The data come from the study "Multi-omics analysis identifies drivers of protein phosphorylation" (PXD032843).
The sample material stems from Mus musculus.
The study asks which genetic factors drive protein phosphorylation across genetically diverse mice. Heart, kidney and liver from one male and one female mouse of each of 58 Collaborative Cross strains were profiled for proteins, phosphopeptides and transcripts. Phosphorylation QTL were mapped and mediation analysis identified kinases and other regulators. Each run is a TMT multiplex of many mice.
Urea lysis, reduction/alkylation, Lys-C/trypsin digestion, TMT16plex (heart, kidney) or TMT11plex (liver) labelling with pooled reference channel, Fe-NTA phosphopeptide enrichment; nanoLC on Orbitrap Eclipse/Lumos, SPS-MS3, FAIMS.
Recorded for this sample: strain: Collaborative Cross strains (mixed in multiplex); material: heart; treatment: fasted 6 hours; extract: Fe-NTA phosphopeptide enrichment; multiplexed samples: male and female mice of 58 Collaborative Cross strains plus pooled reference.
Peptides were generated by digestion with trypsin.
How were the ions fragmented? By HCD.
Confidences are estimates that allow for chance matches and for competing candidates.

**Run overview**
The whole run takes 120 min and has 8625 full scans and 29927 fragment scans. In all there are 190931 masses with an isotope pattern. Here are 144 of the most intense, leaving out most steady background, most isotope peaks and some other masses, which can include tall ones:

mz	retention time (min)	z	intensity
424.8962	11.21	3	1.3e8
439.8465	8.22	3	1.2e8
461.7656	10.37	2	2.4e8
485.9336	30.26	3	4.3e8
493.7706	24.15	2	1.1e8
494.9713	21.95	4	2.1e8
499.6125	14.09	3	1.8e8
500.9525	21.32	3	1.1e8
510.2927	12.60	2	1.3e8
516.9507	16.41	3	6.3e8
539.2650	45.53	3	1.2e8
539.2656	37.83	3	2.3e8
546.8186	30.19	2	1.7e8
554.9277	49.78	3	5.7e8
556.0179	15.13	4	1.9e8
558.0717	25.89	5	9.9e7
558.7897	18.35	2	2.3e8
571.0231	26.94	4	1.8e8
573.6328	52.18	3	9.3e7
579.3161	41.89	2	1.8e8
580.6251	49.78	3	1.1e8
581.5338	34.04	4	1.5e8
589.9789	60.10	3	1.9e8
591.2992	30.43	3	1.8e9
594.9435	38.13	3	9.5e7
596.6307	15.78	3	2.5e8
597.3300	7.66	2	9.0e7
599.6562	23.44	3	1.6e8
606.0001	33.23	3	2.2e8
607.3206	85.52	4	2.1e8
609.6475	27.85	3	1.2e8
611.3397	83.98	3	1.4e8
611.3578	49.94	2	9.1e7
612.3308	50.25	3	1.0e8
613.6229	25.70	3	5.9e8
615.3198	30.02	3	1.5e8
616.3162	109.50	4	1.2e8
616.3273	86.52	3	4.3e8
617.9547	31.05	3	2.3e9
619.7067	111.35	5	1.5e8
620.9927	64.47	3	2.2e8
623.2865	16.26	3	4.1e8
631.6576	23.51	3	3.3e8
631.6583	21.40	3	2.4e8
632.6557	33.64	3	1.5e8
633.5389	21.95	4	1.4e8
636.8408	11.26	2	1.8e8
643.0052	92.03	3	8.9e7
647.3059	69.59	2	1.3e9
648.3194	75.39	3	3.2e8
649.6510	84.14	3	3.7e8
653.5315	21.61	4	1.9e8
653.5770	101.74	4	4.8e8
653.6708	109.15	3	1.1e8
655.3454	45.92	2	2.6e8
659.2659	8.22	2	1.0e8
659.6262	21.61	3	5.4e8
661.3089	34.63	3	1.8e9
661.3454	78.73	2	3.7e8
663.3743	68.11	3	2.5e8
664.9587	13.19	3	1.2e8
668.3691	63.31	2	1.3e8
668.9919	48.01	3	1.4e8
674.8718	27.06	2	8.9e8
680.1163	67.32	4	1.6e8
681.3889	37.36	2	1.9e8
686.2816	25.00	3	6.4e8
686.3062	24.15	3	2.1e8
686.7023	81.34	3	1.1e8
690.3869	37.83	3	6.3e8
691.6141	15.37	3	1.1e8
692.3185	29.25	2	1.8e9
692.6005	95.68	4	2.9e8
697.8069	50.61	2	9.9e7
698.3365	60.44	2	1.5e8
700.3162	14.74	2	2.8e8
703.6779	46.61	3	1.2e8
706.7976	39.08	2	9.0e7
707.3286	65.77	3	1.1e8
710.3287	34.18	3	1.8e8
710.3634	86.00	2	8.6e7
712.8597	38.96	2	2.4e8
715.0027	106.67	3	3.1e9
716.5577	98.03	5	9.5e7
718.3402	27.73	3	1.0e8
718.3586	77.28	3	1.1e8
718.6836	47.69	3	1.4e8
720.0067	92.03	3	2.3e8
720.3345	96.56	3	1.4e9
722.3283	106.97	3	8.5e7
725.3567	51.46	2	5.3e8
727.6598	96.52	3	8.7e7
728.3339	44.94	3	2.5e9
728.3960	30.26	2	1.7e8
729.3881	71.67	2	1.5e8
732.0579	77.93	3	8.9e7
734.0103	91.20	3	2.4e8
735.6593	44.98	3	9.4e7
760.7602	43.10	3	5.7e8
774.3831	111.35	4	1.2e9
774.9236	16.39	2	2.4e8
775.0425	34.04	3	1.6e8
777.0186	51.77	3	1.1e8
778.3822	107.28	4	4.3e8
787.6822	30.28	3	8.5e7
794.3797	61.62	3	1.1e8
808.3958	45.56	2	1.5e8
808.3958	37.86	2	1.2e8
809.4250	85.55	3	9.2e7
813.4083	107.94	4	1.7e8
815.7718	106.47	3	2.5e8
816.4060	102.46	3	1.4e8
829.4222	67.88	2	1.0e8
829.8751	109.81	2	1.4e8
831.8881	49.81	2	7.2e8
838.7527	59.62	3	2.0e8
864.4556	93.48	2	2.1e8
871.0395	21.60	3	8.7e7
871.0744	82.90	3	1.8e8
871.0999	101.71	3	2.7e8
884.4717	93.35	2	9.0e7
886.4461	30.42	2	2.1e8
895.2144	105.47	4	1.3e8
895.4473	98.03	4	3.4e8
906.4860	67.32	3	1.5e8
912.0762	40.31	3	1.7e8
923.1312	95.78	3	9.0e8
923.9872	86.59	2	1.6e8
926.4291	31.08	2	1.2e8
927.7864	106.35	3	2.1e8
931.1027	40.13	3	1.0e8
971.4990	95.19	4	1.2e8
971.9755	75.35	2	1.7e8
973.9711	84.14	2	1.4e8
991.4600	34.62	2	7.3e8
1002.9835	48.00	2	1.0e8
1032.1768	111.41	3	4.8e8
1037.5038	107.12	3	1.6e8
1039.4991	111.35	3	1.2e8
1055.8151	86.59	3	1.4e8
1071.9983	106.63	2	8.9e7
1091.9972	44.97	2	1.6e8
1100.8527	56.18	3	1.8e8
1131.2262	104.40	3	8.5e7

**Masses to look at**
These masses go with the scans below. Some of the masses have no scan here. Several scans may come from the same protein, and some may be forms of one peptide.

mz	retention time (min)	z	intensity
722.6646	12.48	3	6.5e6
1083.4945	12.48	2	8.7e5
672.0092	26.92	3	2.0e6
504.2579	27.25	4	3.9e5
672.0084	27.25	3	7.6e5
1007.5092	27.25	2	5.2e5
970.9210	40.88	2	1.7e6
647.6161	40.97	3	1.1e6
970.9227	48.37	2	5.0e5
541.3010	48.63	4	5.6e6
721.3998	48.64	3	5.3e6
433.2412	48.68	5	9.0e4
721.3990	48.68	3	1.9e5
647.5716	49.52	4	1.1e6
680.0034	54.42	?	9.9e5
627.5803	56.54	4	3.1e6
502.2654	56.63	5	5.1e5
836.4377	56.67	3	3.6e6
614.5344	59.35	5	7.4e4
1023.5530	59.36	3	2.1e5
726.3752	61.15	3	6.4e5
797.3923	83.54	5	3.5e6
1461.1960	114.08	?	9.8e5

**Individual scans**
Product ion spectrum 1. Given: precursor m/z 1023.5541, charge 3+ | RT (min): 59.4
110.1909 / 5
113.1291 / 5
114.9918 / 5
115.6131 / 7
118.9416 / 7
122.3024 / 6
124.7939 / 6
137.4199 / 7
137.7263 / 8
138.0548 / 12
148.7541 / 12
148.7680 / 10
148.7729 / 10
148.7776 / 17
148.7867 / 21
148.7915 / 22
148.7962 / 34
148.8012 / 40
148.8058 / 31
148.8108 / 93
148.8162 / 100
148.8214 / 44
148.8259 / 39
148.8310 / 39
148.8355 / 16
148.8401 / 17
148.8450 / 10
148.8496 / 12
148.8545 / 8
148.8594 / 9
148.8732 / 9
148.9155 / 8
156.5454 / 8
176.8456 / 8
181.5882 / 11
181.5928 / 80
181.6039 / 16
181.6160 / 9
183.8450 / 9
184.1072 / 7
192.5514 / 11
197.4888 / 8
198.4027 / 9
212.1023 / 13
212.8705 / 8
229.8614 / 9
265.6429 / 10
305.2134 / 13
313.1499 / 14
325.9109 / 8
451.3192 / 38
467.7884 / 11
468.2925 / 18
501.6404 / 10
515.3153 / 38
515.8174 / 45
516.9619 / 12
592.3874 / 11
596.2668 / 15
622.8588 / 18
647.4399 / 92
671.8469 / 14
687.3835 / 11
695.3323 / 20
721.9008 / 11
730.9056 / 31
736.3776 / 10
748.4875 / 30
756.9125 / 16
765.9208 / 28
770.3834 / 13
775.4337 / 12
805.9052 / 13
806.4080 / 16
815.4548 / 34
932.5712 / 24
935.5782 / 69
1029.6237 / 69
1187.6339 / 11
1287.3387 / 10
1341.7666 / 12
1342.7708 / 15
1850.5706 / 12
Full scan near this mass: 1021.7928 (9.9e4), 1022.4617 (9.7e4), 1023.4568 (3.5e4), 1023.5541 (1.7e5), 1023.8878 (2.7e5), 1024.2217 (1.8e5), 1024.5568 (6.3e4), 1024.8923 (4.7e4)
Assigned peaks:
305.2134,tag ion
313.1499,int. PNT
451.3192,y1
468.2925,b3-H3PO4 2+
515.3153,y7 2+
515.8174,y7 2+ iso1
596.2668,int. PPDQSA
622.8588,y9 2+
647.4399,y3
671.8469,b6 2+
748.4875,y4
765.9208,b9-H3PO4 2+
770.3834,b8-H2O 2+
805.9052,b9-H2O 2+
806.4080,b9-H2O 2+ iso1
815.4548,b10-H3PO4 2+
932.5712,y6
935.5782,b3-H3PO4
1029.6237,y7
1341.7666,y10
1342.7708,y10 iso1
Best match: (tmtpro)-EK(tmtpro)S(ph)PPDQSAVPNTPPSTPVK(tmtpro) (secure)
Source protein: Alpha-adducin (Add1, Q9QYC0)

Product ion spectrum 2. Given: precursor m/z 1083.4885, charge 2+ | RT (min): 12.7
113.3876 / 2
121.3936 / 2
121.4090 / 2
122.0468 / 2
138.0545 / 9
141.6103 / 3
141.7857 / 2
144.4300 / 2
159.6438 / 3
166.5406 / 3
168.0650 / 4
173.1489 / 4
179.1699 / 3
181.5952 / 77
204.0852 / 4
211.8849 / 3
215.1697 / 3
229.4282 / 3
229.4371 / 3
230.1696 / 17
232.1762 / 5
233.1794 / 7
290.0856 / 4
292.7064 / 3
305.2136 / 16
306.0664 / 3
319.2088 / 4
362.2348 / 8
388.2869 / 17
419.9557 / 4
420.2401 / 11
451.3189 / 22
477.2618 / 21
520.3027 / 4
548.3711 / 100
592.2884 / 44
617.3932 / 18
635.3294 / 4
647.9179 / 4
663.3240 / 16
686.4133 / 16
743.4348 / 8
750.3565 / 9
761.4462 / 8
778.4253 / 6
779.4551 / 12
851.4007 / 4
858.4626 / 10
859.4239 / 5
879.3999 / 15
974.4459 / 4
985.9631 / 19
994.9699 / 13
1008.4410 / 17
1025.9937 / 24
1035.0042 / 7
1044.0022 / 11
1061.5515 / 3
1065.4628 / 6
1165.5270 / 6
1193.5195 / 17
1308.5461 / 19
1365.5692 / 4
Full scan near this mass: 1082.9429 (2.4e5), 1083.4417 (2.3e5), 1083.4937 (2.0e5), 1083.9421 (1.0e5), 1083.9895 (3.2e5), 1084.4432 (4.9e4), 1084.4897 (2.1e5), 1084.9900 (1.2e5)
Assigned peaks:
305.2136,tag ion
362.2348,b1
451.3189,y1
477.2618,b2
548.3711,y2
592.2884,b3
617.3932,y3-H3PO4
635.3294,a4
663.3240,b4
750.3565,b5
761.4462,y5-H3PO4
851.4007,a6
859.4239,y5
879.3999,b6
1008.4410,b7
1065.4628,b8
1165.5270,a9
1193.5195,b9
Best match: (tmtpro)-GDDASEEGQNGSS(ph)PK(tmtpro) (probable)
Source protein: Alpha-adducin (Add1, Q9QYC0)

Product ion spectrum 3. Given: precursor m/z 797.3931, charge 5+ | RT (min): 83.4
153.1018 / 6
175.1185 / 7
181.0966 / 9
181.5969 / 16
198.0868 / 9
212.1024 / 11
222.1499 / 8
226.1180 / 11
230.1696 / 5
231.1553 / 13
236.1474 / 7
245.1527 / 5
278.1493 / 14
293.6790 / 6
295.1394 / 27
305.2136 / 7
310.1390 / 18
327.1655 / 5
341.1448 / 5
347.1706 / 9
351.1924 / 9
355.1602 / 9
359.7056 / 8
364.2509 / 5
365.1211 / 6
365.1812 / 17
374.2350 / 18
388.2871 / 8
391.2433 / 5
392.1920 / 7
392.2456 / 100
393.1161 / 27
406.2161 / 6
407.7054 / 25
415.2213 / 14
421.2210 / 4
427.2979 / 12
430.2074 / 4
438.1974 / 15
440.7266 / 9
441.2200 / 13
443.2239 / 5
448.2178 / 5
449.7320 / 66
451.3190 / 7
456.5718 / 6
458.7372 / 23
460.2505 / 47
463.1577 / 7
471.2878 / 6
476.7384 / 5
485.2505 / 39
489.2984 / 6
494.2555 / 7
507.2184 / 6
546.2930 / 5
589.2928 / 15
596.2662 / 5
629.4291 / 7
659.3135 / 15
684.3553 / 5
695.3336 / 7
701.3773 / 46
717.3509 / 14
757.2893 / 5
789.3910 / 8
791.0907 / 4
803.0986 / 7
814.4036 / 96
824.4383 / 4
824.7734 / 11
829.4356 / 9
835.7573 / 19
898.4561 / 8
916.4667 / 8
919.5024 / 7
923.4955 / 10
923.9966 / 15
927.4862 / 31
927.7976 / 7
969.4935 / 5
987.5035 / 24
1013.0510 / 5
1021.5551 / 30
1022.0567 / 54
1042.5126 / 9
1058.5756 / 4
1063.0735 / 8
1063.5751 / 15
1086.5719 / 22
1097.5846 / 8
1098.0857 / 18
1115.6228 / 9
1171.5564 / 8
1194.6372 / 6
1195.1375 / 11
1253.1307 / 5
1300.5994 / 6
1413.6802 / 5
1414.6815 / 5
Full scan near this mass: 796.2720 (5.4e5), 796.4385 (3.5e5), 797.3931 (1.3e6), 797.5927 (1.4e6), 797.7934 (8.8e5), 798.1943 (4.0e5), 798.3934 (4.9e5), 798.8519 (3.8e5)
Assigned peaks:
175.1185,y1
212.1024,int. PN
226.1180,int. PQ
305.2136,tag ion
310.1390,int. PPD
341.1448,int. PDQ
355.1602,int. PQE
364.2509,a1
392.2456,b1
393.1161,int. PNT(ph)
407.7054,y7 2+
438.1974,int. PPDQ
443.2239,y4-NH3
460.2505,y4
463.1577,int. T(ph)PPS
471.2878,b2-H2O
489.2984,b2
589.2928,y5
596.2662,int. PPDQSA
629.4291,int. PVK(tmtpro)
701.3773,b4
717.3509,y6
814.4036,y7
829.4356,b5
898.4561,b6-H2O
916.4667,b6
923.4955,y13 2+
923.9966,y13 2+ iso1
927.4862,y8
969.4935,b7-H2O
987.5035,b7
1013.0510,y15-NH3 2+
1021.5551,y15 2+
1022.0567,y15 2+ iso1
1042.5126,y9
1058.5756,a8
1063.0735,y16-H3PO4 2+
1063.5751,y16-H3PO4 2+ iso1
1086.5719,b8
1171.5564,y10
1300.5994,y11
1413.6802,y12
1414.6815,y12 iso1
Best match: (tmtpro)-SPPDQSAVPNT(ph)PPST(ph)PVK(tmtpro)LEEDLPQEPTSR as its M+1 isotope (uncertain) or (tmtpro)-SPPDQSAVPNTPPS(ph)T(ph)PVK(tmtpro)LEEDLPQEPTSR as its M+1 isotope (outside chance) or (tmtpro)-SPPDQSAVPNT(ph)PPS(ph)TPVK(tmtpro)LEEDLPQEPTSR as its M+1 isotope (outside chance)
Positional isomers that this scan does not fully resolve.
Source protein: Alpha-adducin (Add1, Q9QYC0)

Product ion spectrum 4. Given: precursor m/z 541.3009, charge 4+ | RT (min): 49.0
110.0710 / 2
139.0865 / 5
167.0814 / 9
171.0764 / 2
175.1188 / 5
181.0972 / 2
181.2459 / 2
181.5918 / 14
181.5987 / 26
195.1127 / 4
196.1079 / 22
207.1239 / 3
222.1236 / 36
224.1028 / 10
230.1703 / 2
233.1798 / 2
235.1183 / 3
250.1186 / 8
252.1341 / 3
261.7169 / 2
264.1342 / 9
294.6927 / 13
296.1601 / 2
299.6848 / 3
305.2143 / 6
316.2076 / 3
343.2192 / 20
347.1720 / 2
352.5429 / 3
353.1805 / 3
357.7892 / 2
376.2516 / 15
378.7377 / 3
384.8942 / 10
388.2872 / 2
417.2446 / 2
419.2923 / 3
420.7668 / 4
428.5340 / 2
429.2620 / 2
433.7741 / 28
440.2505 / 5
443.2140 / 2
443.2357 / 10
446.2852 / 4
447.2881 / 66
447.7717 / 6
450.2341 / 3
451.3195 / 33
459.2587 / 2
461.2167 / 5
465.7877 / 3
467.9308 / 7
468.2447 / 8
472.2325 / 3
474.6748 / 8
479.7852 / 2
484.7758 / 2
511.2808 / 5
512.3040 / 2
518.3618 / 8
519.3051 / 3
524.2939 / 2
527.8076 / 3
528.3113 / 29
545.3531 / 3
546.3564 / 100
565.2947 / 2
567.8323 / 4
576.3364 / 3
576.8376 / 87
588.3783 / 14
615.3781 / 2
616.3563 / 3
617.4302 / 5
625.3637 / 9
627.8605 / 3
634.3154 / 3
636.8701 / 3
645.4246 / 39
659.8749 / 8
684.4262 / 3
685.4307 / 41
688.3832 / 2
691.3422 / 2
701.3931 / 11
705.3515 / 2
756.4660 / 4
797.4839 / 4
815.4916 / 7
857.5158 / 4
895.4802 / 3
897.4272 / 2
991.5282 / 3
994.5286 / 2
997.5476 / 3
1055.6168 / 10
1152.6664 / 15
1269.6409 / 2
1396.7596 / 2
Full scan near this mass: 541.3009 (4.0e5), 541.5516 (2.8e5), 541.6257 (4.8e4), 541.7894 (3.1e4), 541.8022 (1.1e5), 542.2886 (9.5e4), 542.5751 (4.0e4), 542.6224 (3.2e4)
Assigned peaks:
110.0710,imm(H)
195.1127,int. PP
207.1239,int. PH-CO
235.1183,int. PH
294.6927,y2 2+
296.1601,int. PPT
305.2143,tag ion
343.2192,y3 2+
352.5429,y7 3+
376.2516,b1
378.7377,y4 2+
384.8942,y8 3+
417.2446,y9 3+
419.2923,a2
429.2620,y5 2+
447.2881,b2
451.3195,y1
468.2447,int. PPTTA
479.7852,y6 2+
518.3618,a3
519.3051,y7-H2O 2+
528.3113,y7 2+
546.3564,b3
565.2947,int. PPPTTA
567.8323,y8-H2O 2+
576.8376,y8 2+
588.3783,y2
616.3563,y9-H2O 2+
617.4302,a4
625.3637,y9 2+
645.4246,b4
659.8749,y10-H3PO4 2+
685.4307,y3
756.4660,y4
815.4916,b6-H3PO4
857.5158,y5
1055.6168,y7
1152.6664,y8
Best match: (tmtpro)-AAVVTS(ph)PPPTTAPHK(tmtpro) (secure)
Source protein: Alpha-adducin (Add1, Q9QYC0)

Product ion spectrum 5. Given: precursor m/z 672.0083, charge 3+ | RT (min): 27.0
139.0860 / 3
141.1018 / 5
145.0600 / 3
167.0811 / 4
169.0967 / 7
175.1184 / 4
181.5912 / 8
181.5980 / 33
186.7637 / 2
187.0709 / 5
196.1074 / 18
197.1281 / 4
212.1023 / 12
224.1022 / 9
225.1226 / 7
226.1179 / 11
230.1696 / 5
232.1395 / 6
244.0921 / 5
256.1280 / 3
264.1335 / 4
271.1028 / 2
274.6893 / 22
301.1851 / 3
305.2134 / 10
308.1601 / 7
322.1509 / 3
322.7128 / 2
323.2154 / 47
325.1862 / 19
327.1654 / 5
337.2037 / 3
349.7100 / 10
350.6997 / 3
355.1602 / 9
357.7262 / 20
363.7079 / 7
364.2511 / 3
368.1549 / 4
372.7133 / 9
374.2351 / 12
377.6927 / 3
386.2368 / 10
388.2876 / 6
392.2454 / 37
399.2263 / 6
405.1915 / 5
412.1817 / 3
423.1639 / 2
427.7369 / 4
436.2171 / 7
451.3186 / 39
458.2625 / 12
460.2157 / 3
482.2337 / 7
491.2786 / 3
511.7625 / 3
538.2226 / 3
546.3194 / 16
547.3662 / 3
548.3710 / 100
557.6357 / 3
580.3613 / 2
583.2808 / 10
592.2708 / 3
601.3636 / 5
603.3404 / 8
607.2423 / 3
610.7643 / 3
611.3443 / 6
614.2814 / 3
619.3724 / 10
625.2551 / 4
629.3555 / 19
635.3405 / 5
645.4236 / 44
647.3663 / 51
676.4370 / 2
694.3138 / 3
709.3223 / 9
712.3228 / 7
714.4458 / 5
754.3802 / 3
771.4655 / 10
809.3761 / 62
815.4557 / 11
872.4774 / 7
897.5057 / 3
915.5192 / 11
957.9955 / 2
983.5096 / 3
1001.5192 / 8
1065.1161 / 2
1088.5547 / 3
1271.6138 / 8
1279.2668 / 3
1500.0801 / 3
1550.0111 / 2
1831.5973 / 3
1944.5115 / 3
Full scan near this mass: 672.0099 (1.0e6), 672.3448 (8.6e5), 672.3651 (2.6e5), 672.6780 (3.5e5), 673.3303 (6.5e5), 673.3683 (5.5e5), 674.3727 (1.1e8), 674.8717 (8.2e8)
Assigned peaks:
141.1018,int. PA-CO
145.0600,int. GS
169.0967,int. PA
187.0709,int. GE
226.1179,int. PAG
244.0921,int. GEG
256.1280,int. PGT
274.6893,y2 2+
305.2134,tag ion
323.2154,y3 2+
327.1654,int. GTPA
355.1602,int. PAGE
357.7262,y4-H3PO4 2+
364.2511,a1
386.2368,y5-H3PO4 2+
392.2454,b1
412.1817,int. PAGEG
451.3186,y1
458.2625,y7-H3PO4 2+
546.3194,b3
548.3710,y2
619.3724,a4
629.3555,b4-H2O
635.3405,y11-H3PO4 2+
645.4236,y3
647.3663,b4
714.4458,y4-H3PO4
771.4655,y5-H3PO4
815.4557,b6
872.4774,b7
915.5192,y7-H3PO4
983.5096,b8-H2O
1001.5192,b8
1271.6138,b12-H3PO4
Best match: (tmtpro)-SPGTPAGEGSGS(ph)PPK(tmtpro) (secure)
Source protein: Alpha-adducin (Add1, Q9QYC0)

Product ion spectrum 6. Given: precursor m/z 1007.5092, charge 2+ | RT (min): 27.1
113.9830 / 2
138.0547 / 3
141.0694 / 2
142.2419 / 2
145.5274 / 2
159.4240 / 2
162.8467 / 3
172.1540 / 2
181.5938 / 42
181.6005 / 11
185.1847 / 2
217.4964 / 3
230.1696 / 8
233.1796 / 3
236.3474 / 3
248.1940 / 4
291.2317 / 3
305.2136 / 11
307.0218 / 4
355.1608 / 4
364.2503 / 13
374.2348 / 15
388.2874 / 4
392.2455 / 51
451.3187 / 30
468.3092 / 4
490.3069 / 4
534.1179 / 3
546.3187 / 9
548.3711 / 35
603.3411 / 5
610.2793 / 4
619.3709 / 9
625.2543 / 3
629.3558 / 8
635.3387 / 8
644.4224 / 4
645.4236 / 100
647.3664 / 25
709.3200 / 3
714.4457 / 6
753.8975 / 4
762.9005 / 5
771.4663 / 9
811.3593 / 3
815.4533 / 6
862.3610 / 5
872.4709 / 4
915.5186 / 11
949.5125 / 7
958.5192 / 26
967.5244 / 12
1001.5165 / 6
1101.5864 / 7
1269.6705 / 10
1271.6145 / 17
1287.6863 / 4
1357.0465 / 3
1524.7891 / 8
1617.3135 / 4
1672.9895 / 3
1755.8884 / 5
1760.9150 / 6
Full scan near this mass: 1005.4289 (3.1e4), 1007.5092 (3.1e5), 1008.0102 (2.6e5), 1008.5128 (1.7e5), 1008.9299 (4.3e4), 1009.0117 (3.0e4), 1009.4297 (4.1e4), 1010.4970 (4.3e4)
Same neutral mass as scan 5, in a different charge state and at about the same time. The peaks in common include that scan's b3, b4, b6, b7, b8, y1, y2 and y3.
Assigned peaks:
305.2136,tag ion
355.1608,int. PAGE
364.2503,a1
392.2455,b1
451.3187,y1
546.3187,b3
548.3711,y2
619.3709,a4
629.3558,b4-H2O
635.3387,y11-H3PO4 2+
645.4236,y3
647.3664,b4
714.4457,y4-H3PO4
762.9005,y14-H3PO4 2+
771.4663,y5-H3PO4
815.4533,b6
872.4709,b7
915.5186,y7-H3PO4
958.5192,precursor-H3PO4 2+
1001.5165,b8
1101.5864,y9-H3PO4
1269.6705,y11-H3PO4
1271.6145,b12-H3PO4
1524.7891,y14-H3PO4
Best match: (tmtpro)-SPGTPAGEGSGS(ph)PPK(tmtpro) (secure)
Source protein: Alpha-adducin (Add1, Q9QYC0)

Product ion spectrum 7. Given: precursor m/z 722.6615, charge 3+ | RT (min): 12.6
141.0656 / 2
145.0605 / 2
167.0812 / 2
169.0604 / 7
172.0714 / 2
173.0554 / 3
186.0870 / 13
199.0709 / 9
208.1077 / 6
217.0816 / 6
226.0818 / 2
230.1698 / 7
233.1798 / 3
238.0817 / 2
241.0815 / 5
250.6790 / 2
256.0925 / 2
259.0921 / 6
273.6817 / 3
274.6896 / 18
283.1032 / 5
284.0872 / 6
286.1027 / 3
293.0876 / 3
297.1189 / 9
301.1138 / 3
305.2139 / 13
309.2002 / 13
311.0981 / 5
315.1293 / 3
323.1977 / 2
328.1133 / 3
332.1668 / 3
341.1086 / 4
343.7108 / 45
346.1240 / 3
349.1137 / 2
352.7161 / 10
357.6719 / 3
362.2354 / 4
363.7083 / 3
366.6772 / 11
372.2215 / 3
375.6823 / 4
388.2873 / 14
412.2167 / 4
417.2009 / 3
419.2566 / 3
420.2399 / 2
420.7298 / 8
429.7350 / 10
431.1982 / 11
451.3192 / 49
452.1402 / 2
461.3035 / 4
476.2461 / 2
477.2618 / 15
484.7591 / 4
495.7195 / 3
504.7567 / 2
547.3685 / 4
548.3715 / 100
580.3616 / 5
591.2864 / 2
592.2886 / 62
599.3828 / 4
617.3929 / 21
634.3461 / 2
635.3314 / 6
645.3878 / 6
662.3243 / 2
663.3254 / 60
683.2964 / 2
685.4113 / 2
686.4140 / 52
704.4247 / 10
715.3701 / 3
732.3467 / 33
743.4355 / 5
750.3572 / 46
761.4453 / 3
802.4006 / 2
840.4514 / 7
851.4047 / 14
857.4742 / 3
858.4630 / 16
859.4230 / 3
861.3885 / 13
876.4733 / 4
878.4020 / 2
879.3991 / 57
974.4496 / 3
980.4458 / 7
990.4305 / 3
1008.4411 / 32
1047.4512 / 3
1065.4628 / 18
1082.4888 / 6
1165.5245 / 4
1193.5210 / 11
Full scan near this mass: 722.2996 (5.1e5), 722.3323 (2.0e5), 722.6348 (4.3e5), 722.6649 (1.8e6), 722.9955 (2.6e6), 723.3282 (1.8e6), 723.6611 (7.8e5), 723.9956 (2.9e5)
The same neutral mass as scan 2, in a different charge state and at about the same time. Recurring here: scan 2's b5, b6, b7, b8, b9, y1, y2 and y5.
Assigned peaks:
145.0605,int. GS
172.0714,int. NG
186.0870,int. GQ
199.0709,int. SE-H2O
217.0816,int. SE
241.0815,int. EE-H2O
259.0921,int. EE
274.6896,y2 2+
297.1189,int. EGQ-H2O
305.2139,tag ion
309.2002,y3-H3PO4 2+
315.1293,int. EGQ
328.1133,int. SEE-H2O
346.1240,int. SEE
352.7161,y4-H3PO4 2+
362.2354,b1
451.3192,y1
477.2618,b2
548.3715,y2
592.2886,b3
617.3929,y3-H3PO4
635.3314,a4
663.3254,b4
704.4247,y4-H3PO4
715.3701,y3
732.3467,b5-H2O
750.3572,b5
761.4453,y5-H3PO4
802.4006,y4
851.4047,a6
859.4230,y5
861.3885,b6-H2O
879.3991,b6
980.4458,a7
990.4305,b7-H2O
1008.4411,b7
1047.4512,b8-H2O
1065.4628,b8
1165.5245,a9
1193.5210,b9
Best match: (tmtpro)-GDDASEEGQNGSS(ph)PK(tmtpro) (secure)
Source protein: Alpha-adducin (Add1, Q9QYC0)

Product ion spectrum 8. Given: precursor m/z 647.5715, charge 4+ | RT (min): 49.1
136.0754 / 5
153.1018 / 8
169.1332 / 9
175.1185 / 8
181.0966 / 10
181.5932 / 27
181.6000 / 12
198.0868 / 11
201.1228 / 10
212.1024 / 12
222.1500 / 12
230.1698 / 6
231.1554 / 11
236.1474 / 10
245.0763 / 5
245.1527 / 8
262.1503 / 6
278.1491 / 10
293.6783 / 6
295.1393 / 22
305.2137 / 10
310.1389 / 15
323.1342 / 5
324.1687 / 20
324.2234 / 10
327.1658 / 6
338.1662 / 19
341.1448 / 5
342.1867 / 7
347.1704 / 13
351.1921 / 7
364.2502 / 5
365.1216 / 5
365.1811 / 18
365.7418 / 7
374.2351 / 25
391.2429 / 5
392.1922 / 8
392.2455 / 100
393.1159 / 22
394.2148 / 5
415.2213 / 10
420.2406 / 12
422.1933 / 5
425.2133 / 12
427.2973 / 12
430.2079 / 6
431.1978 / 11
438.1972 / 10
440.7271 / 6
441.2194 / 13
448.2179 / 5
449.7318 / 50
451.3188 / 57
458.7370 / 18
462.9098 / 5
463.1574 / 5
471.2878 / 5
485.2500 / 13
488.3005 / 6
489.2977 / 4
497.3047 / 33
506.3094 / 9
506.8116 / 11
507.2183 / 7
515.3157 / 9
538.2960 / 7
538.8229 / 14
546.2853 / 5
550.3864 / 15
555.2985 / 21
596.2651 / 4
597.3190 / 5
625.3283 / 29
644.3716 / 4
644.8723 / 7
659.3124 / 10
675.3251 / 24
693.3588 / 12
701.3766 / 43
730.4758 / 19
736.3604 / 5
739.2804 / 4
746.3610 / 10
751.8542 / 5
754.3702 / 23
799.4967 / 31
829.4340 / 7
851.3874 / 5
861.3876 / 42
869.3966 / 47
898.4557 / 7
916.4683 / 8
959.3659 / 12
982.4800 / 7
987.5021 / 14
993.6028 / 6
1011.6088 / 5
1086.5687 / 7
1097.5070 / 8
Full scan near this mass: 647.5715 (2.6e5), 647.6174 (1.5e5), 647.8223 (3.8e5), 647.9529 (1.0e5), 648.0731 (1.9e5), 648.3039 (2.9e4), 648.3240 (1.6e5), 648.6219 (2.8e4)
Assigned peaks:
305.2137,tag ion
310.1389,int. PPD
324.2234,y3 2+
341.1448,int. PDQ
364.2502,a1
365.7418,y4-H3PO4 2+
392.2455,b1
393.1159,int. PNT(ph)
438.1972,int. PPDQ
449.7318,y5-NH3 2+
451.3188,y1
463.1574,int. T(ph)PPS
471.2878,b2-H2O
489.2977,b2
506.3094,y7-H3PO4 2+
506.8116,y7-H3PO4 2+ iso1
550.3864,y2
555.2985,y7 2+
596.2651,int. PPDQSA
701.3766,b4
730.4758,y4-H3PO4
829.4340,b5
898.4557,b6-H2O
916.4683,b6
987.5021,b7
1011.6088,y7-H3PO4
1086.5687,b8
Best match: (tmtpro)-SPPDQSAVPNT(ph)PPST(ph)PVK(tmtpro) (probable)
Source protein: Alpha-adducin (Add1, Q9QYC0)

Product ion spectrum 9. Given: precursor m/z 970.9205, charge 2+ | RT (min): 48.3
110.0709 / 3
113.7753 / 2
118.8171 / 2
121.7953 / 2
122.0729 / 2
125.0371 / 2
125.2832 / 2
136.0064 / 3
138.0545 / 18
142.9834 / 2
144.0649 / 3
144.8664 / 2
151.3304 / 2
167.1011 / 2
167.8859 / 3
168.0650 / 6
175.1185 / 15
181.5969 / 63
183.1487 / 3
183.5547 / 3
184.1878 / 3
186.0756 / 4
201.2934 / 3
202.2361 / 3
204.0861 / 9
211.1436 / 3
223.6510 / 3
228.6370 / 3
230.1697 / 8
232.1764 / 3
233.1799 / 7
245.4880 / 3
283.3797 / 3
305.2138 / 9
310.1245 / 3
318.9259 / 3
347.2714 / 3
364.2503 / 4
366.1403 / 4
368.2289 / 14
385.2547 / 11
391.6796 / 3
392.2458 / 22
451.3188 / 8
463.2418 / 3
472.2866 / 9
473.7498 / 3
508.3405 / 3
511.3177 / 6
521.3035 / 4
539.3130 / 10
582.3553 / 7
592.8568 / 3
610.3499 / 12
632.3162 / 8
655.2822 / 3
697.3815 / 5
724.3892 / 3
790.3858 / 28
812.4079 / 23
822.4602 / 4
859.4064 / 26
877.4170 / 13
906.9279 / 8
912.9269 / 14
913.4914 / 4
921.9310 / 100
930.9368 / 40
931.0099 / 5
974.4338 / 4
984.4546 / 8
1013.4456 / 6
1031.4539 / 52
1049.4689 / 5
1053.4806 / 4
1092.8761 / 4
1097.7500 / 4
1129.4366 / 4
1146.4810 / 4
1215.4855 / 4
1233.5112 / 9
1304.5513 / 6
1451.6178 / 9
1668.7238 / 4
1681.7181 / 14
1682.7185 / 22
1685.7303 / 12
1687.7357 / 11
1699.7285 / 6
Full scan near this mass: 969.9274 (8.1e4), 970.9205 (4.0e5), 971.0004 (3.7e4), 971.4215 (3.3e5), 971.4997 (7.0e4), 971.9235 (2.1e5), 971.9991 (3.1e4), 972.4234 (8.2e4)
Assigned peaks:
175.1185,y1
183.1487,int. PL-CO
211.1436,int. PL
305.2138,tag ion
364.2503,a1
368.2289,y3-NH3
385.2547,y3
392.2458,b1
472.2866,y4
511.3177,a2
521.3035,b2-H2O
539.3130,b2
582.3553,a3
610.3499,b3
632.3162,y5
697.3815,b4
790.3858,y7
812.4079,b5
859.4064,y8-H3PO4
921.9310,precursor-H3PO4 2+
974.4338,y9-H3PO4
984.4546,b7
1031.4539,y10-H3PO4
1053.4806,b8-H3PO4
1129.4366,y10
1146.4810,y11-H3PO4
1233.5112,y12-H3PO4
1304.5513,y13-H3PO4
1451.6178,y14-H3PO4
Best match: (tmtpro)-SFASDGDS(ph)GTC(cam)SPLR (secure)
Source protein: Alpha-adducin (Add1, Q9QYC0)

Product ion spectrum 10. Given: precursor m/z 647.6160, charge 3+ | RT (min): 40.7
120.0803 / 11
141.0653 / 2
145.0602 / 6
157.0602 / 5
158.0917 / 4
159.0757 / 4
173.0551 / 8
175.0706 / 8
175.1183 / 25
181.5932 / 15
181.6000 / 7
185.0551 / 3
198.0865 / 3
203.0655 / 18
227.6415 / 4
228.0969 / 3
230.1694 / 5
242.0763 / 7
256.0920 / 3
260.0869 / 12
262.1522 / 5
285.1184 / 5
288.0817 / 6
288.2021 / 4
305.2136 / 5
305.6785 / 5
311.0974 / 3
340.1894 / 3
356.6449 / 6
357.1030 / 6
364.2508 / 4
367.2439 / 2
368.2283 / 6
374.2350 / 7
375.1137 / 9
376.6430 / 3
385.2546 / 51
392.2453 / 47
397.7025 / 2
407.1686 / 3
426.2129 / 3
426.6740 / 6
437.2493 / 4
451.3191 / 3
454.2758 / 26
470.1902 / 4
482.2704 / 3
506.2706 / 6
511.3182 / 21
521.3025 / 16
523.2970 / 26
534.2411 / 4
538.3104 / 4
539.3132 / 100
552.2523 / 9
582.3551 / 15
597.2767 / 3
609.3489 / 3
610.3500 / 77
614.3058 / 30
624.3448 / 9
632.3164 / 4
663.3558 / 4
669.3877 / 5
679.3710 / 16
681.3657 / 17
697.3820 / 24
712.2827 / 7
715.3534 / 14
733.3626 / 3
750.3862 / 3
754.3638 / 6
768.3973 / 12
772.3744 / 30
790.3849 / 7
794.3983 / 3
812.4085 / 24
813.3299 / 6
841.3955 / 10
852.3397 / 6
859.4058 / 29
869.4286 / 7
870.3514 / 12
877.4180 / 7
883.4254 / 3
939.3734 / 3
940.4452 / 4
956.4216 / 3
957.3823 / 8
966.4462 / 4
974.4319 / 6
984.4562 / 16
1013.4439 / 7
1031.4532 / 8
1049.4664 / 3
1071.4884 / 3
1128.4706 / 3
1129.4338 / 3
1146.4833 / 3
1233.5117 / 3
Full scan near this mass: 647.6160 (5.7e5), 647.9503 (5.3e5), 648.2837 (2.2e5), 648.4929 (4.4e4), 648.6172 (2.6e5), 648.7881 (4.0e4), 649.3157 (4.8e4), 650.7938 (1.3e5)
Same neutral mass as scan 9, in a different charge state, but 8 min earlier. A modification may sit on another residue here, which would move the fragments between the two sites. The peaks in common include that scan's b2, b3, b4, b5, b7, y1, y3 and y10.
Assigned peaks:
120.0803,imm(F)
141.0653,int. AS-H2O
145.0602,int. SG
158.0917,y1-NH3
159.0757,int. AS
173.0551,int. DG
175.0706,int. SD-CO
175.1183,y1
185.0551,int. SD-H2O
203.0655,int. SD
227.6415,y4-H3PO4 2+
242.0763,int. SDG-H2O
260.0869,int. SDG
288.0817,int. DGD
288.2021,y2
305.2136,tag ion
356.6449,y5 2+
364.2508,a1
367.2439,y3-H2O
368.2283,y3-NH3
375.1137,int. SDGD
385.2546,y3
392.2453,b1
407.1686,y6 2+
426.6740,y7-H2O 2+
454.2758,y4-H3PO4
470.1902,y8-H2O 2+
511.3182,a2
521.3025,b2-H2O
534.2411,y4-H2O
539.3132,b2
552.2523,y4
582.3551,a3
610.3500,b3
614.3058,y5-H3PO4
669.3877,a4
679.3710,b4-H2O
697.3820,b4
712.2827,y5
715.3534,y6-H3PO4
772.3744,y7-H3PO4
794.3983,b5-H2O
812.4085,b5
813.3299,y6
852.3397,y7-H2O
859.4058,y8-H3PO4
869.4286,b6
870.3514,y7
939.3734,y8-H2O
957.3823,y8
966.4462,b7-H2O
974.4319,y9-H3PO4
984.4562,b7
1031.4532,y10-H3PO4
1071.4884,b8
1129.4338,y10
1146.4833,y11-H3PO4
1233.5117,y12-H3PO4
Best match: (tmtpro)-SFASDGDSGTC(cam)S(ph)PLR (secure)
Source protein: Alpha-adducin (Add1, Q9QYC0)

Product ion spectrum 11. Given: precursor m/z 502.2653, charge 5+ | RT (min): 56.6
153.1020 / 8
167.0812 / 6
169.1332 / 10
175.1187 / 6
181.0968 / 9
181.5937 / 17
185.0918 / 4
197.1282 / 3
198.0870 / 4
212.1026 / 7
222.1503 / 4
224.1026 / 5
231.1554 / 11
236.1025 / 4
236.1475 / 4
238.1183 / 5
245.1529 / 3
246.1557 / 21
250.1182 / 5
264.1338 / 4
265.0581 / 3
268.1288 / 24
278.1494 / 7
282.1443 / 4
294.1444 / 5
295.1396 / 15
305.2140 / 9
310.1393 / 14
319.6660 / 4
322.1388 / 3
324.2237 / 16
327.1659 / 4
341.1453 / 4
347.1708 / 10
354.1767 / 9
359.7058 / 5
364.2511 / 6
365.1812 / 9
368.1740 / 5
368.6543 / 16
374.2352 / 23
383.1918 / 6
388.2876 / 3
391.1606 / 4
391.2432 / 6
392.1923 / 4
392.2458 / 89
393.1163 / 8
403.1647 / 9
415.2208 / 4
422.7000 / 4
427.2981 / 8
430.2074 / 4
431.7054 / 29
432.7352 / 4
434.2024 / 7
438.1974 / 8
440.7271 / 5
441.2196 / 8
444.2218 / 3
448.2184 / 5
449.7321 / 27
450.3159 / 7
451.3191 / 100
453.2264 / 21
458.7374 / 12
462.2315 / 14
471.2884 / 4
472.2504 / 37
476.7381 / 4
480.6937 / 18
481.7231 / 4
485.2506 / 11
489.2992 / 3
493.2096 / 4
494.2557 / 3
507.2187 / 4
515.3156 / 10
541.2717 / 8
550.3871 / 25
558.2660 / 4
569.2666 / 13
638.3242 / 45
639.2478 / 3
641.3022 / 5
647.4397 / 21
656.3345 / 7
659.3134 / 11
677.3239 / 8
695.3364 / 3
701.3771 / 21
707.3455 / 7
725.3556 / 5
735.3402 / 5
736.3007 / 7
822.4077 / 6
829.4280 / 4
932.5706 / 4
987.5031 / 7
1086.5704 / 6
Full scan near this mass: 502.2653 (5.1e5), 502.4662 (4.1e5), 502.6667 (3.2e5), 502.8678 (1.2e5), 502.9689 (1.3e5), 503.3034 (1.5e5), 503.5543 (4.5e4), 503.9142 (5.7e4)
Against scan 8, the neutral mass is about 79.97 Da lighter. The peaks in common include that scan's b2, b4, b5, b7, b8, y1, y2 and y3 2+. Moved by the same mass, divided by the ion's charge: that scan's y7 2+ to 515.3156.
Assigned peaks:
264.1338,int. PPS-H2O
282.1443,int. PPS
305.2140,tag ion
310.1393,int. PPD
324.2237,y3 2+
341.1453,int. PDQ
364.2511,a1
383.1918,int. PPST
392.2458,b1
393.1163,int. PNT(ph)
438.1974,int. PPDQ
451.3191,y1
471.2884,b2-H2O
489.2992,b2
515.3156,y7 2+
550.3871,y2
647.4397,y3
701.3771,b4
829.4280,b5
932.5706,y6
987.5031,b7
1086.5704,b8
Best match: (tmtpro)-SPPDQSAVPNT(ph)PPSTPVK(tmtpro) (probable)
Source protein: Alpha-adducin (Add1, Q9QYC0)

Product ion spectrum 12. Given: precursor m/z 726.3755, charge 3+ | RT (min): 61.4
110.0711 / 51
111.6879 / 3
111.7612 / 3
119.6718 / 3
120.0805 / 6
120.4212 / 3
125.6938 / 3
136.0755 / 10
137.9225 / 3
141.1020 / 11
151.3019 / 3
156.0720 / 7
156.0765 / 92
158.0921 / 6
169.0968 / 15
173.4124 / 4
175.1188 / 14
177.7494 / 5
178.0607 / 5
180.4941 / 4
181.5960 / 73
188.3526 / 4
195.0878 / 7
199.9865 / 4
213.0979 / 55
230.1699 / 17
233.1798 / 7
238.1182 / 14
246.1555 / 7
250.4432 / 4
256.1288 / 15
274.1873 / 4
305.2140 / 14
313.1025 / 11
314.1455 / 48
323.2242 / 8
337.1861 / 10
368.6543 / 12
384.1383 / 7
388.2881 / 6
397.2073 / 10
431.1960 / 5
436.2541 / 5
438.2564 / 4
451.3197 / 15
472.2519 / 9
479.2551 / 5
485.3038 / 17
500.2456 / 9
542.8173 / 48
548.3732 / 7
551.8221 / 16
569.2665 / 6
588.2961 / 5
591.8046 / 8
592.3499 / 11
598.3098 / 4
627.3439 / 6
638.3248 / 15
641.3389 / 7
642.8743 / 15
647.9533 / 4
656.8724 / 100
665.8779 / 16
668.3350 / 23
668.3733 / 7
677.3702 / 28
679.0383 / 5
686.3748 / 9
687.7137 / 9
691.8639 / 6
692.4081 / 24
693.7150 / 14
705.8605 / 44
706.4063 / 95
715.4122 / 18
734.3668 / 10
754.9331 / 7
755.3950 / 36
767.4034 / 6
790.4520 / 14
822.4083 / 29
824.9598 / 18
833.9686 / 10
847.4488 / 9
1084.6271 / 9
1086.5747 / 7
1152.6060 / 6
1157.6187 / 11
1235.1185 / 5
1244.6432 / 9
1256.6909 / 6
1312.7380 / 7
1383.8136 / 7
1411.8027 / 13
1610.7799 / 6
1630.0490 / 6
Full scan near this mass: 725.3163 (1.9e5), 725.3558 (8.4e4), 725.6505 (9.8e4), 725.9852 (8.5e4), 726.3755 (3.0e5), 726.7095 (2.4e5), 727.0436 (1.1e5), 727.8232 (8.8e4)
Assigned peaks:
110.0711,imm(H)
136.0755,imm(Y)
141.1020,int. PA-CO
156.0765,y1
169.0968,int. PA
195.0878,y2-H2O
213.0979,y2
238.1182,int. PAS-H2O
256.1288,int. PAS
305.2140,tag ion
314.1455,y3
397.2073,int. EVPA
485.3038,b3-H3PO4 2+
500.2456,y5
542.8173,b4-H3PO4 2+
591.8046,b4 2+
592.3499,b5-H3PO4 2+
641.3389,b5 2+
656.8724,b6-H3PO4 2+
668.3350,y7
693.7150,precursor-H3PO4 3+
705.8605,b6 2+
706.4063,b7-H3PO4 2+
754.9331,b8-H3PO4 2+
755.3950,b7 2+
767.4034,y8
790.4520,b9-H3PO4 2+
833.9686,b10-H3PO4 2+
1084.6271,b4-H3PO4
1312.7380,b6-H3PO4
1411.8027,b7-H3PO4
Best match: (tmtpro)-K(tmtpro)YS(ph)DVEVPASVTGH (secure)
Source protein: Alpha-adducin (Add1, Q9QYC0)

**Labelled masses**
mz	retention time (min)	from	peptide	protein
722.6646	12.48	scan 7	(tmtpro)-GDDASEEGQNGSS(ph)PK(tmtpro)	Add1
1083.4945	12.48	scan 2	(tmtpro)-GDDASEEGQNGSS(ph)PK(tmtpro)	Add1
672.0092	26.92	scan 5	(tmtpro)-SPGTPAGEGSGS(ph)PPK(tmtpro)	Add1
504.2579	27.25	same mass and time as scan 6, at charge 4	(tmtpro)-SPGTPAGEGSGS(ph)PPK(tmtpro)	Add1
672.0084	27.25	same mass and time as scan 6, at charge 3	(tmtpro)-SPGTPAGEGSGS(ph)PPK(tmtpro)	Add1
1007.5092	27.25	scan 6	(tmtpro)-SPGTPAGEGSGS(ph)PPK(tmtpro)	Add1
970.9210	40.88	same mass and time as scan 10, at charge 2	(tmtpro)-SFASDGDSGTC(cam)S(ph)PLR	Add1
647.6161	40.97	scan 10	(tmtpro)-SFASDGDSGTC(cam)S(ph)PLR	Add1
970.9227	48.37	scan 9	(tmtpro)-SFASDGDS(ph)GTC(cam)SPLR	Add1
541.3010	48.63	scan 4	(tmtpro)-AAVVTS(ph)PPPTTAPHK(tmtpro)	Add1
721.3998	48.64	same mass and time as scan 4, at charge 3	(tmtpro)-AAVVTS(ph)PPPTTAPHK(tmtpro)	Add1
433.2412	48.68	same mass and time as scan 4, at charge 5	(tmtpro)-AAVVTS(ph)PPPTTAPHK(tmtpro)	Add1
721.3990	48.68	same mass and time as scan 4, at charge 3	(tmtpro)-AAVVTS(ph)PPPTTAPHK(tmtpro)	Add1
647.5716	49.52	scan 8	(tmtpro)-SPPDQSAVPNT(ph)PPST(ph)PVK(tmtpro)	Add1
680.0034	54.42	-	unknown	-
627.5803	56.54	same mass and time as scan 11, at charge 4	(tmtpro)-SPPDQSAVPNT(ph)PPSTPVK(tmtpro)	Add1
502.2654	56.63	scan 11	(tmtpro)-SPPDQSAVPNT(ph)PPSTPVK(tmtpro)	Add1
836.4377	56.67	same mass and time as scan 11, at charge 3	(tmtpro)-SPPDQSAVPNT(ph)PPSTPVK(tmtpro)	Add1
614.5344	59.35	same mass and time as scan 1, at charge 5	(tmtpro)-EK(tmtpro)S(ph)PPDQSAVPNTPPSTPVK(tmtpro)	Add1
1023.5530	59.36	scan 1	(tmtpro)-EK(tmtpro)S(ph)PPDQSAVPNTPPSTPVK(tmtpro)	Add1
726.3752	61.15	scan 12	(tmtpro)-K(tmtpro)YS(ph)DVEVPASVTGH	Add1
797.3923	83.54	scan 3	(tmtpro)-SPPDQSAVPNT(ph)PPST(ph)PVK(tmtpro)LEEDLPQEPTSR as its M+1 isotope (site uncertain)	Add1
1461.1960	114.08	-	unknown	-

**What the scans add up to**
- Scans 1, 2, 3, 4, 5, 6, 7, 8, 9, 10, 11 and 12: 8 peptides of Alpha-adducin (Add1, Q9QYC0). These scans cover residues 7-21, 355-369, 406-434, 453-467 and 598-629 of its 735 residues.